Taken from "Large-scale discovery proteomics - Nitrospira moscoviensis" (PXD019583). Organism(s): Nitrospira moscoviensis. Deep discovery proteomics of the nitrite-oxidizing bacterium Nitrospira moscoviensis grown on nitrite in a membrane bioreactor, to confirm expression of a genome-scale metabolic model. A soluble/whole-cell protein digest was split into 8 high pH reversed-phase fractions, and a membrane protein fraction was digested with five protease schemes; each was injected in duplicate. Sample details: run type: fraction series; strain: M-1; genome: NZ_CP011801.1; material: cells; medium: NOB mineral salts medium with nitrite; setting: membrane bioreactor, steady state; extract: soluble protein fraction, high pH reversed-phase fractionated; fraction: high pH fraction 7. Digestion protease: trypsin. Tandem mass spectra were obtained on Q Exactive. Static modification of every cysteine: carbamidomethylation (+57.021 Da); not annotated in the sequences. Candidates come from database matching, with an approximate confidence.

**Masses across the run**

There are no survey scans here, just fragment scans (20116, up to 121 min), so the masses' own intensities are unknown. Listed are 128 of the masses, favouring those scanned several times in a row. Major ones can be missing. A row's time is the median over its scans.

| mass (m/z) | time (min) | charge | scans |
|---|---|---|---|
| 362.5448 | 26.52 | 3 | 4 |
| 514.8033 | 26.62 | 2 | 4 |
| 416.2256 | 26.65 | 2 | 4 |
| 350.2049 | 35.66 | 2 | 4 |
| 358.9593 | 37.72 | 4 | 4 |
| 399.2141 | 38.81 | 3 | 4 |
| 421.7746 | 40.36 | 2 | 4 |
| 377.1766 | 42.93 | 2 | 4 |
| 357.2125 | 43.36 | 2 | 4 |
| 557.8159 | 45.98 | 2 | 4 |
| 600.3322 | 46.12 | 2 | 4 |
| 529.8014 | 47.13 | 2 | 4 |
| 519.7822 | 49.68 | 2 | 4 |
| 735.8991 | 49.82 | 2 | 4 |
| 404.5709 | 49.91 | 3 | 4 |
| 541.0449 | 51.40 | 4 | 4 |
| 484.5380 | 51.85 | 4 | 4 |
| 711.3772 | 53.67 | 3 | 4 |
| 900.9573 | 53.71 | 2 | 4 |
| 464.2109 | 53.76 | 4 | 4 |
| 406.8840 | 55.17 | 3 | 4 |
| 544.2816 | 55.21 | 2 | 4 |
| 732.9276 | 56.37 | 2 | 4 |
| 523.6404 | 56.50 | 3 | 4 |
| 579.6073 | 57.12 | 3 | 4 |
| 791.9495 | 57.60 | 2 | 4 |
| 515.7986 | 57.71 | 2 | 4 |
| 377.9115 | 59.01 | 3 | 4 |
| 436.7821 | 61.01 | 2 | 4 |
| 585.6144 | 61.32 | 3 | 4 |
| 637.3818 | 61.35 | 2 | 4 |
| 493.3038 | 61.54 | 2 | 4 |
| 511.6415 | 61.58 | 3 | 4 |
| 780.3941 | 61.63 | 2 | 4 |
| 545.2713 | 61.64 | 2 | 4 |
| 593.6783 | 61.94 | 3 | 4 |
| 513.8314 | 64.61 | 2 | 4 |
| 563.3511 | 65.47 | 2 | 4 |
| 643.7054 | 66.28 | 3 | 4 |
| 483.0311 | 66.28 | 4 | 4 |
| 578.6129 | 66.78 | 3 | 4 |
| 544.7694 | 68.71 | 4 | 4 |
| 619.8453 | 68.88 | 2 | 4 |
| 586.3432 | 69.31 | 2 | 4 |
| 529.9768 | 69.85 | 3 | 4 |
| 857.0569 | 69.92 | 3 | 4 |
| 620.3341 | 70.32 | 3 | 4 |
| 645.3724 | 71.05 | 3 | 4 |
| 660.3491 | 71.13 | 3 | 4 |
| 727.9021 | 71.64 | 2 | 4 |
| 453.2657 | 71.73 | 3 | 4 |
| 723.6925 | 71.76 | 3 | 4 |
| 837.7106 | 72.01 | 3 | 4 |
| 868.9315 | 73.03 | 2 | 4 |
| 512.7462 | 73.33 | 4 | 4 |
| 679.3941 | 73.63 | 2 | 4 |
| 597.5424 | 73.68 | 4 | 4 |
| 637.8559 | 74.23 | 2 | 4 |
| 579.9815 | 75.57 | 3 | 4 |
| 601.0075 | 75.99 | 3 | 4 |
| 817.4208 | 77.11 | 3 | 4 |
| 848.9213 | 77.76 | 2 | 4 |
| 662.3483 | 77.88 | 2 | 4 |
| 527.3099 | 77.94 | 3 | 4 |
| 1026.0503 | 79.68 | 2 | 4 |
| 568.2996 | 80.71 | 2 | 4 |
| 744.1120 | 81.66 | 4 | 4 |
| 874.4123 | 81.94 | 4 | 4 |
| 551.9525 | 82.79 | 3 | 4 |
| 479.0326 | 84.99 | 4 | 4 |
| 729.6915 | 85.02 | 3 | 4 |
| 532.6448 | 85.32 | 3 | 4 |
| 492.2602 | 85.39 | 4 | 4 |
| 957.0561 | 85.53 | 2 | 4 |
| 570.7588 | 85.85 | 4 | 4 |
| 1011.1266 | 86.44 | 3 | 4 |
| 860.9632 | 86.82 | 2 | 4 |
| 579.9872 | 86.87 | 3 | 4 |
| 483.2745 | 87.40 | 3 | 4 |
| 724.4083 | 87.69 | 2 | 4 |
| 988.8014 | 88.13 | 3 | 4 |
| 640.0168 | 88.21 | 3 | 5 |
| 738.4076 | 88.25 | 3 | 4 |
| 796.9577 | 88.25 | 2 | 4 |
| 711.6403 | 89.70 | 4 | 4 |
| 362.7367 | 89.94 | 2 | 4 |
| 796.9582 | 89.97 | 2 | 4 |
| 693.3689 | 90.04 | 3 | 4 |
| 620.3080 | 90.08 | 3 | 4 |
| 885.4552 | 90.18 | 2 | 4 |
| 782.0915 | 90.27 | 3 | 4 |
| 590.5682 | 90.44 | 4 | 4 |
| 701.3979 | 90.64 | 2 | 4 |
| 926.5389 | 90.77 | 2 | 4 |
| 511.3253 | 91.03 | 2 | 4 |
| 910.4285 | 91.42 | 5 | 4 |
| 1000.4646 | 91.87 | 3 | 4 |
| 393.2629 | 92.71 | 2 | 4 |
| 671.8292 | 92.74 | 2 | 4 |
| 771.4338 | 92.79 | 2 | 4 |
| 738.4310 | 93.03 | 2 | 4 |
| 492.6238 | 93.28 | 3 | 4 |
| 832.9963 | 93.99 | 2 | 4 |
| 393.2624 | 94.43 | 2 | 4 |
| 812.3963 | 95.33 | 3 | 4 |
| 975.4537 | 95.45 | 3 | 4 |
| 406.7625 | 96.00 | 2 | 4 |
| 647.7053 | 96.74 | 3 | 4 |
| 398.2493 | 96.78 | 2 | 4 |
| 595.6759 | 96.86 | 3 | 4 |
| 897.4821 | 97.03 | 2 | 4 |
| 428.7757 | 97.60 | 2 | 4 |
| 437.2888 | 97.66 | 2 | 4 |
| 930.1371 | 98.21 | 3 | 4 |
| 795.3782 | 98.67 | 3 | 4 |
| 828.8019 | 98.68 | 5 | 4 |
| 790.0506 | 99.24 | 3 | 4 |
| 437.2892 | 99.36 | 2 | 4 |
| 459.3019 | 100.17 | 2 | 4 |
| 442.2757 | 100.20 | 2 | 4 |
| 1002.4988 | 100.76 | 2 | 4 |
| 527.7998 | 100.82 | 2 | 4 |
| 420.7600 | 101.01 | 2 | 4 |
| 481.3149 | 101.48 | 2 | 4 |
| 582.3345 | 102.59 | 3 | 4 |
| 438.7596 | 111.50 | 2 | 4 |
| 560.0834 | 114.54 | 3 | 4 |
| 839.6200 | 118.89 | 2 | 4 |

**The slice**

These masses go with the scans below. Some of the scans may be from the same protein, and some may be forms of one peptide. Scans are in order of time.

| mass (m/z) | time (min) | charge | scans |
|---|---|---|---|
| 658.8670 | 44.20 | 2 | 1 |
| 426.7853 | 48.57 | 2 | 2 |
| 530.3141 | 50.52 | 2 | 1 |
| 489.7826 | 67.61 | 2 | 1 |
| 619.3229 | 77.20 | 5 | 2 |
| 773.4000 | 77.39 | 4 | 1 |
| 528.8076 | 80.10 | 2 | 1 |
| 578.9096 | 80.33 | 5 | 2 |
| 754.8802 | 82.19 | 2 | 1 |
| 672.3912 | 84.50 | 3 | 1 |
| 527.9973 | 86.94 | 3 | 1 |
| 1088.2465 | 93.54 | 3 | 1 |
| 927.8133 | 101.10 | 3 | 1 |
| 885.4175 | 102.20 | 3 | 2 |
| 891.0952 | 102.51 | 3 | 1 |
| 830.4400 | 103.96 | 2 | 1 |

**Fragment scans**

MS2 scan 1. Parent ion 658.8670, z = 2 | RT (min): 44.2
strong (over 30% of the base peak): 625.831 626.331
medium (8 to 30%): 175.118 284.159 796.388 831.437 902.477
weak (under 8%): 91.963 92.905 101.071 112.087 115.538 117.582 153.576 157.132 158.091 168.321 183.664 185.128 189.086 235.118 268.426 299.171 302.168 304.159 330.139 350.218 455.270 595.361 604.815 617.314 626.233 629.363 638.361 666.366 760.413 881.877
Fragment matches: 629.363 y(6) | 760.413 y(7) +M | 831.437 y(8) +A | 902.477 y(9) +A | 189.086 b(2) +ST | 302.168 b(3) +L | 284.159 b(3)-H2O | 112.087 imm R-NH3
Top hit: STLIAAMSAARPK
Estimated confidence: 99%
Other contenders: -
Protein: GTPase Obg (obg, A0A0K2GA07)

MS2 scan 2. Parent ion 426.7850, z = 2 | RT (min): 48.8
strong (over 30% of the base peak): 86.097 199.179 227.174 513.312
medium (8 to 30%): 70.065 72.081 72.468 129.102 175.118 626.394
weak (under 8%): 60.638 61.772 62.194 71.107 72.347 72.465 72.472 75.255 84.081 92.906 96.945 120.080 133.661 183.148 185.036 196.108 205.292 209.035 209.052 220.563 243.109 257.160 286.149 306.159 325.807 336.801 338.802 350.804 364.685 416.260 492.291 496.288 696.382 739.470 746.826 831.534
Fragment matches: 175.118 y(1) +R | 416.260 y(3) +LQ | 513.312 y(4) +P | 257.160 y(4)++ | 626.394 y(5) +L | 227.174 b(2) +IL | 286.149 y(2)-NH3 | 496.288 y(4)-NH3 | 199.179 a(2) | 70.065 imm P | 86.097 imm L/I
Top hit: ILLPLQR
Estimated confidence: 98%
Other contenders: -
Protein: Putative Regulatory protein, MerR family (NITMOv2_0130, A0A0K2G6L3)

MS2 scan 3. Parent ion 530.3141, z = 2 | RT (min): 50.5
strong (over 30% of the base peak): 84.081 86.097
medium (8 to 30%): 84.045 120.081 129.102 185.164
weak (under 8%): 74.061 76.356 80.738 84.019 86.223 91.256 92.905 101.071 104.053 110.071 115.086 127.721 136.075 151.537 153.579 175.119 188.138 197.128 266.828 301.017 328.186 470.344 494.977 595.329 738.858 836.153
Fragment matches: no assignments
Top hit: none found

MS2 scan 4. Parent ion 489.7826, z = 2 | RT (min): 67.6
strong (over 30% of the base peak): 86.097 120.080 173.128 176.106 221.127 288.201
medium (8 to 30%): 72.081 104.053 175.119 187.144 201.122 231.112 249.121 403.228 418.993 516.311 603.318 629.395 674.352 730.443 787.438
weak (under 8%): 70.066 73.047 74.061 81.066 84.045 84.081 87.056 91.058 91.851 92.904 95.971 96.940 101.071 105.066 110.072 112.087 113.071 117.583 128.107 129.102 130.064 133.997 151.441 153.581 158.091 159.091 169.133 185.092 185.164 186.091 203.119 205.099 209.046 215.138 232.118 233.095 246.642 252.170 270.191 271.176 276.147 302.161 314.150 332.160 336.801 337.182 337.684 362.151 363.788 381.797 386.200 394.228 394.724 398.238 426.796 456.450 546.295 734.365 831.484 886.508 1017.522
Fragment matches: 175.119 y(1) +R | 288.201 y(2) +L | 403.228 y(3) +D | 516.311 y(4) +L | 629.395 y(5) +L | 730.443 y(6) +T | 831.484 y(7) +T | 249.121 b(2) +FT | 158.091 y(1)-NH3 | 270.191 y(2)-H2O | 271.176 y(2)-NH3 | 386.200 y(3)-NH3 | 231.112 b(2)-H2O | 332.160 b(3)-H2O | 221.127 a(2) | 187.144 int(TL-CO) | 215.138 int(TL) | 74.061 imm T | 86.097 imm L/I | 112.087 imm R-NH3 | 120.080 imm F | 232.118 b(2)-H2O M+1
Top hit: FTTLLDLR
Estimated confidence: 99%
Other contenders: -
Protein: GTPase Obg (obg, A0A0K2GA07)
Another precursor seems to contribute: SIFTMVLAGGKGER, charge 3, m/z 489.26; its peaks: 201.122 b(2) | 546.295 y(5) | 603.318 y(6) | 674.352 y(7) | 787.438 y(8) | 886.508 y(9)

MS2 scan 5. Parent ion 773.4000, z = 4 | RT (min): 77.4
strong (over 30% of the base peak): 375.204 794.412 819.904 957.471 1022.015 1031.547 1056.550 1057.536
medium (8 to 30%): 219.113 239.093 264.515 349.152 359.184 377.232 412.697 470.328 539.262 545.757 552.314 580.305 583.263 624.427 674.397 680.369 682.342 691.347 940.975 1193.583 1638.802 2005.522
Fragment matches: 552.314 y(4) | 680.369 y(5) +Q | 794.412 y(6) +N | 957.471 y(7) +Y | 1056.550 y(8) +V | 1193.583 y(9) +H | 1638.802 y(13) | 819.904 y(13)++ | 1022.015 y(17)++ | 580.305 b(6)-H2O | 359.184 b(7)-H2O++ | 1031.547 b(10)-NH3 | 940.975 b(18)-NH3++ | 349.152 int(SNF) | 583.263 int(PSNFH)
Top hit: QAGLLDHVTLPAVHPSNFHVYNQYTIR
Estimated confidence: 90%
Other contenders: -
Protein: Pleiotropic regulatory protein (degT, A0A0K2GGR5)

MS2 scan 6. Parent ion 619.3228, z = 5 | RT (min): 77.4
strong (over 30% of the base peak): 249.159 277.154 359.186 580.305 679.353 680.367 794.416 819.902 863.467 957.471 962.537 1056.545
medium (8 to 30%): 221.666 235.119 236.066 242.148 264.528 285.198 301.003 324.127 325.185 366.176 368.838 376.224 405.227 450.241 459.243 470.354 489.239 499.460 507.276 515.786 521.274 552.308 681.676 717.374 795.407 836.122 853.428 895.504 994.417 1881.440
Fragment matches: 552.308 y(4) | 680.367 y(5) +Q | 794.416 y(6) +N | 957.471 y(7) +Y | 1056.545 y(8) +V | 819.902 y(13)++ | 681.676 y(17)+++ | 580.305 b(6)-H2O | 717.374 b(7)-H2O | 359.186 b(7)-H2O++ | 459.243 b(9)-H2O++ | 515.786 b(10)-H2O++ | 242.148 int(AGL) | 366.176 int(LDH)
Top hit: QAGLLDHVTLPAVHPSNFHVYNQYTIR as its M+2 isotope
Estimated confidence: 90%
Other contenders: -
Protein: Pleiotropic regulatory protein (degT, A0A0K2GGR5)

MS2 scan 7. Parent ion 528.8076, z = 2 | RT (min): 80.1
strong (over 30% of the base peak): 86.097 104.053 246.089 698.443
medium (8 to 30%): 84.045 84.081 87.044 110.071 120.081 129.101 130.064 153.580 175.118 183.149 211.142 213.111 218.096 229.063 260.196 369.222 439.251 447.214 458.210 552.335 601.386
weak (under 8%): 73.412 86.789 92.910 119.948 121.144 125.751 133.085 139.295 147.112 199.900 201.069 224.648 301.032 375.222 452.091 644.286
Fragment matches: 147.112 y(1) +K | 260.196 y(2) +L | 375.222 y(3) +D | 601.386 y(5) +LL | 698.443 y(6) +P | 246.089 b(2) +MN | 129.101 y(1)-H2O | 229.063 b(2)-NH3 | 218.096 a(2) | 183.149 int(IP-CO) | 211.142 int(IP) | 439.251 int(PLLD) | 552.335 int(PLLDL) | 84.081 imm K-NH3 | 86.097 imm L/I | 104.053 imm M
Top hit: MNIPLLDLK
Estimated confidence: 99%
Other contenders: -
Protein: Pleiotropic regulatory protein (degT, A0A0K2GGR5)

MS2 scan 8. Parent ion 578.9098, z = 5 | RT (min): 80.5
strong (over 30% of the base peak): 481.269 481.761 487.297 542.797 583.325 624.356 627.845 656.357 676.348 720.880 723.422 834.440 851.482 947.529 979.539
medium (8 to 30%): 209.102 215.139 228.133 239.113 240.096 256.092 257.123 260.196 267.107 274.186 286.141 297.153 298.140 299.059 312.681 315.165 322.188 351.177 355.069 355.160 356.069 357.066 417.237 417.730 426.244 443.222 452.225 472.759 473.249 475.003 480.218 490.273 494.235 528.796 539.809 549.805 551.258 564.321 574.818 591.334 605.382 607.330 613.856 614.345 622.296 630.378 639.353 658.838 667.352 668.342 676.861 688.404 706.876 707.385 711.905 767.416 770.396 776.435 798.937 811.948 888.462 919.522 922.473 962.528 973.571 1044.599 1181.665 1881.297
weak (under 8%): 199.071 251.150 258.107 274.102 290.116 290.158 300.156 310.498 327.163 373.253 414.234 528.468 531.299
Fragment matches: 274.186 y(2) +VR | 373.253 y(3) +V | 487.297 y(4) +N | 624.356 y(5) +H | 312.681 y(5)++ | 723.422 y(6) +V | 851.482 y(7) +Q | 426.244 y(7)++ | 979.539 y(8) +Q | 490.273 y(8)++ | 539.809 y(9)++ +V | 583.325 y(10)++ +S | 676.348 y(12)++ +GE | 480.218 b(5) | 551.258 b(6) +A | 622.296 b(7) +A | 834.440 b(9) +VL | 417.730 b(9)++ | 947.529 b(10) +L | 542.797 b(11)++ +H | 627.845 b(13)++ +AV | 656.357 b(14)++ +G | 720.880 b(15)++ +E | 607.330 y(5)-NH3 | 481.761 y(8)-NH3++ | 531.299 y(9)-NH3++ | 574.818 y(10)-NH3++ | 667.352 y(12)-H2O++ | 452.225 a(5) | 209.102 int(HA) | 228.133 int(VQ) | 239.113 int(EH-CO) | 251.150 int(LH) | 256.092 int(GES-H2O) | 257.123 int(QQ) | 267.107 int(EH) | 274.102 int(GES) | 286.141 int(GVE) | 297.153 int(SVQ-H2O) | 315.165 int(SVQ) | 322.188 int(LHA) | 351.177 int(VHN) | 443.222 int(SVQQ)
Top hit: GGVEHAAVLLHAVGEVGESVQQVHNVVR
Estimated confidence: 99%
Other contenders: -
Protein: DUF948 domain-containing protein (NITMOv2_3431, A0A0K2GFT8)

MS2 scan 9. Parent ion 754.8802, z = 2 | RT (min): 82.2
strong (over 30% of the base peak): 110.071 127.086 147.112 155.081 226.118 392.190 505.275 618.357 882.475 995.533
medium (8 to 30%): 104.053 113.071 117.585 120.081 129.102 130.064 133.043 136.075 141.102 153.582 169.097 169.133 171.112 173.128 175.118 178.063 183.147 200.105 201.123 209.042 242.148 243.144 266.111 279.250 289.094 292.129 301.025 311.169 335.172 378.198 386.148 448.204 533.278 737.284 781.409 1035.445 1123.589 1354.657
Fragment matches: 147.112 y(1) +K | 335.172 y(3) +GM | 392.190 y(4) +G | 505.275 y(5) +L | 618.357 y(6) +L | 781.409 y(7) +Y | 882.475 y(8) +T | 1123.589 y(10) +QL | 1354.657 y(12) +AC | 155.081 b(2) +GP | 226.118 b(3) +A | 386.148 b(4) +C | 129.102 y(1)-H2O | 127.086 a(2) | 141.102 int(PA-CO) | 169.097 int(PA) | 171.112 int(LG) | 242.148 int(QL) | 289.094 int(CQ) | 378.198 int(LTY) | 104.053 imm M | 133.043 imm C(cam) | 136.075 imm Y
Top hit: GPACQLTYLLGGMK
Estimated confidence: 99%
Other contenders: -
Protein: HEAT repeat domain-containing protein (NITMOv2_0196, A0A0K2G6N6)

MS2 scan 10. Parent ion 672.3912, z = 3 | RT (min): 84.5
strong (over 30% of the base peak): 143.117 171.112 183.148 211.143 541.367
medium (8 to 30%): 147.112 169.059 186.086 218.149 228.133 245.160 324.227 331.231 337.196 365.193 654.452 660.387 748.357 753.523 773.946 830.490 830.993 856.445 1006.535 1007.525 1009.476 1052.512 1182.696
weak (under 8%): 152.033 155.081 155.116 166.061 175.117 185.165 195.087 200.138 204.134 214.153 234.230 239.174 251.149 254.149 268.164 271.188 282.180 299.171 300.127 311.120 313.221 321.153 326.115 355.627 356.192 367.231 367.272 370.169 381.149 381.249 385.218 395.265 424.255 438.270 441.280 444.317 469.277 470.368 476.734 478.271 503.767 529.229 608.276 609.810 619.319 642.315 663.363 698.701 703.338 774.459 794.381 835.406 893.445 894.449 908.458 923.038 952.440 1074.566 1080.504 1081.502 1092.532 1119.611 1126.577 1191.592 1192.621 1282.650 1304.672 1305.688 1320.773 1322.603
Fragment matches: 147.112 y(1) +K | 218.149 y(2) +A | 331.231 y(3) +L | 444.317 y(4) +L | 541.367 y(5) +P | 271.188 y(5)++ | 654.452 y(6) +L | 753.523 y(7) +V | 1182.696 y(12) | 660.387 y(13)++ +H | 773.946 y(16)++ +GGI | 830.490 y(17)++ +I | 923.038 y(19)++ +GQ | 171.112 b(2) +GL | 228.133 b(3) +G | 356.192 b(4) +Q | 469.277 b(5) +I | 313.221 y(3)-H2O | 143.117 a(2) | 200.138 a(3) | 441.280 a(5) | 183.148 int(LP-CO) | 186.086 int(GQ) | 195.087 int(HG) | 211.143 int(LP) | 251.149 int(IH) | 299.171 int(LGQ) | 324.227 int(LPL) | 365.193 int(GGIH) | 381.149 int(HGDA) | 395.265 int(PLLA) | 830.993 y(17)++ M+1
Top hit: GLGQIGGIHGDASVVLPLLAK
Estimated confidence: 99%
Other contenders: -
Protein: HEAT repeat domain-containing protein (NITMOv2_0196, A0A0K2G6N6)

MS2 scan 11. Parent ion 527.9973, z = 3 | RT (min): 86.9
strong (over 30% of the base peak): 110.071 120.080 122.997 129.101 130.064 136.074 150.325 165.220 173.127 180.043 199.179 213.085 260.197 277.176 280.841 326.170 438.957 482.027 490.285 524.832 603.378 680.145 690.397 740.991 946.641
Fragment matches: 260.197 y(2) +IK | 490.285 y(4) +TE | 603.378 y(5) +L | 690.397 y(6) +S | 129.101 y(1)-H2O
Top hit: IKPDLVLLSLTEIK
Estimated confidence: 90%
Other contenders: -
Protein: Putative Regulatory protein, MerR family (NITMOv2_0130, A0A0K2G6L3)

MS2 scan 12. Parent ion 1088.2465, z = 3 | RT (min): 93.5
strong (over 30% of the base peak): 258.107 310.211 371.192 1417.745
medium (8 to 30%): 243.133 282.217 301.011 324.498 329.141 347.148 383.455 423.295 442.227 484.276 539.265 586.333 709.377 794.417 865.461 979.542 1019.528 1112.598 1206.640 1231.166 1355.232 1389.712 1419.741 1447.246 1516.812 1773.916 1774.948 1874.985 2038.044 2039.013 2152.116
Fragment matches: no assignments
Top hit: no reliable match

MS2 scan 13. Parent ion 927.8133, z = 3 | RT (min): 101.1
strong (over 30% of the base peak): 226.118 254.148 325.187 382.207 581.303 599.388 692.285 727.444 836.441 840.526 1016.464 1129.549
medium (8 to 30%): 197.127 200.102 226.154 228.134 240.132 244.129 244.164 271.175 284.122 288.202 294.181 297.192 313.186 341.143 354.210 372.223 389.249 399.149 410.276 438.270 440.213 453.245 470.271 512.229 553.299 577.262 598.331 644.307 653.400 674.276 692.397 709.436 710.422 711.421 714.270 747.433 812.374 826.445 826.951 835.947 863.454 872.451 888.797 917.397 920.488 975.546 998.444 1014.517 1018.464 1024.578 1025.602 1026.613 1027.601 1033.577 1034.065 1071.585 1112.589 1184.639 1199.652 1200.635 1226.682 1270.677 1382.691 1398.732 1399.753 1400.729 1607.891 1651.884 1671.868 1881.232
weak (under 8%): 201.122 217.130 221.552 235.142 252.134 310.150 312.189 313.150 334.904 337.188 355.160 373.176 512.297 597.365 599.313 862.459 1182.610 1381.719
Fragment matches: no assignments
Top hit: unassigned

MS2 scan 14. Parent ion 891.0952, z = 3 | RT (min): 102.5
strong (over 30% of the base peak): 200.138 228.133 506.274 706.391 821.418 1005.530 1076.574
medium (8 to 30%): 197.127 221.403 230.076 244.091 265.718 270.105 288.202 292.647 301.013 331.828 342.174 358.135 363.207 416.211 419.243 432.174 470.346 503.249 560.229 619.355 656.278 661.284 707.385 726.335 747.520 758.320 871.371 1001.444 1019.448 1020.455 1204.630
Fragment matches: 288.202 y(2) +LR | 419.243 y(3) +M | 506.274 y(4) +S | 619.355 y(5) +L | 706.391 y(6) +S | 821.418 y(7) +D | 1005.530 y(9) +LA | 1076.574 y(10) +A | 1204.630 y(11) +Q | 228.133 b(2) +NL | 342.174 b(4) +GG | 661.284 b(7) +FGD | 758.320 b(9)-NH3 | 200.138 a(2) | 230.076 int(ND) | 244.091 int(DQ) | 358.135 int(NDQ) | 432.174 int(TTND)
Top hit: NLGGFGDGGM(+15.99)ITTNDQALADSLSMLR as its M+1 isotope
Estimated confidence: 85%
Other contenders: -
Protein: Pleiotropic regulatory protein (degT, A0A0K2GGR5)

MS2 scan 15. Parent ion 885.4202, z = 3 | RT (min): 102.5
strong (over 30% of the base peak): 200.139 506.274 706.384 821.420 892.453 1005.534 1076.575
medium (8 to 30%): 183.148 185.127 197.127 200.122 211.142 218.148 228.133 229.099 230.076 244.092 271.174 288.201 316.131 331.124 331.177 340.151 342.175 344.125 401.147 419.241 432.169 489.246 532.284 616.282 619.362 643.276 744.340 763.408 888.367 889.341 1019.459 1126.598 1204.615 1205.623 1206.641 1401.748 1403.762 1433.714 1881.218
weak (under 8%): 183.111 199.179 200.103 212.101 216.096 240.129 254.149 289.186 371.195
Fragment matches: 288.201 y(2) +LR | 419.241 y(3) +M | 506.274 y(4) +S | 619.362 y(5) +L | 706.384 y(6) +S | 821.420 y(7) +D | 892.453 y(8) +A | 1005.534 y(9) +L | 1076.575 y(10) +A | 1204.615 y(11) +Q | 1433.714 y(13) +ND | 228.133 b(2) +NL | 342.175 b(4) +GG | 489.246 b(5) +F | 1019.459 b(11) | 271.174 y(2)-NH3 | 643.276 b(7)-H2O | 888.367 b(10)-H2O | 889.341 b(10)-NH3 | 200.139 a(2) | 185.127 int(AL) | 200.103 int(QA) | 216.096 int(TN) | 230.076 int(ND) | 244.092 int(DQ) | 331.124 int(TND) | 432.169 int(TTND) | 1205.623 y(11) M+1
Top hit: NLGGFGDGGMITTNDQALADSLSMLR
Estimated confidence: 99%
Other contenders: -
Protein: Pleiotropic regulatory protein (degT, A0A0K2GGR5)

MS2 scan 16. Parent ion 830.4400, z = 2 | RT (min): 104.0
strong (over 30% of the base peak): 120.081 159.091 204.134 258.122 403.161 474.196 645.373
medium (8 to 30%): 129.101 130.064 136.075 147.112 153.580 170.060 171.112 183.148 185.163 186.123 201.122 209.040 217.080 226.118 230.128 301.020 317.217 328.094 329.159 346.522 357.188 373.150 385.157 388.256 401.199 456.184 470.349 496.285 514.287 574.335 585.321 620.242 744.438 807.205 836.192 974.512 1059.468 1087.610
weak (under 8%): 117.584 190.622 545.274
Fragment matches: 147.112 y(1) +K | 204.134 y(2) +G | 317.217 y(3) +L | 388.256 y(4) +A | 574.335 y(5) +W | 645.373 y(6) +A | 744.438 y(7) +V | 974.512 y(9) +TE | 1087.610 y(10) +L | 217.080 b(2) +TD | 403.161 b(3) +W | 474.196 b(4) +A | 129.101 y(1)-H2O | 186.123 y(2)-H2O | 585.321 y(11)-NH3++ | 385.157 b(3)-H2O | 456.184 b(4)-H2O | 171.112 int(AV) | 230.128 int(WA-CO) | 258.122 int(WA) | 329.159 int(AWA) | 357.188 int(WAV) | 373.150 int(DWA) | 401.199 int(TEVA) | 159.091 imm W
Top hit: TDWAVLTEVAWALGK
Estimated confidence: 99%
Other contenders: -
Protein: HEAT repeat domain-containing protein (NITMOv2_0196, A0A0K2G6N6)

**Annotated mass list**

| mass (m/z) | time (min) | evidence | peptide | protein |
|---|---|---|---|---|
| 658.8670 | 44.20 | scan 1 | STLIAAMSAARPK | obg |
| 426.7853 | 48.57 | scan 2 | ILLPLQR | Putative Regulatory protein, MerR family (A0A0K2G6L3) |
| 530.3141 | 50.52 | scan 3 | unknown | - |
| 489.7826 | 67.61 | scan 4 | FTTLLDLR | obg |
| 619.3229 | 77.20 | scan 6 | QAGLLDHVTLPAVHPSNFHVYNQYTIR as its M+2 isotope | degT |
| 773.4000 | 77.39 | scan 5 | QAGLLDHVTLPAVHPSNFHVYNQYTIR | degT |
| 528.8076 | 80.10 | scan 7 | MNIPLLDLK | degT |
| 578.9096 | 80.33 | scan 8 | GGVEHAAVLLHAVGEVGESVQQVHNVVR | DUF948 domain-containing protein (A0A0K2GFT8) |
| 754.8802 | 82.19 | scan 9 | GPACQLTYLLGGMK | HEAT repeat domain-containing protein (A0A0K2G6N6) |
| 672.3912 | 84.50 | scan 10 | GLGQIGGIHGDASVVLPLLAK | HEAT repeat domain-containing protein (A0A0K2G6N6) |
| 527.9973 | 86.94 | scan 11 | IKPDLVLLSLTEIK | Putative Regulatory protein, MerR family (A0A0K2G6L3) |
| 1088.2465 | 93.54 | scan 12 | unknown | - |
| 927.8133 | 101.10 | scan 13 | unknown | - |
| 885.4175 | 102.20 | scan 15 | NLGGFGDGGMITTNDQALADSLSMLR | degT |
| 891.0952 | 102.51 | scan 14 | NLGGFGDGGM(+15.99)ITTNDQALADSLSMLR as its M+1 isotope | degT |
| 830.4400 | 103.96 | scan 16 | TDWAVLTEVAWALGK | HEAT repeat domain-containing protein (A0A0K2G6N6) |

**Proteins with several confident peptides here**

- Scans 1 and 4: 2 peptides of GTPase Obg (obg, A0A0K2GA07). These scans cover residues 52-59 and 172-184 of its 341 residues.
- Scans 2 and 11: 2 peptides of Putative Regulatory protein, MerR family (NITMOv2_0130, A0A0K2G6L3). These scans cover residues 131-137 and 227-240 of its 306 residues.
- Scans 5, 6, 7, 14 and 15: 3 peptides of Pleiotropic regulatory protein (degT, A0A0K2GGR5). These scans cover residues 1-9, 187-212 and 266-292 of its 372 residues.
- Scans 9, 10 and 16: 3 peptides of HEAT repeat domain-containing protein (NITMOv2_0196, A0A0K2G6N6). These scans cover residues 120-133, 270-290 and 296-310 of its 359 residues.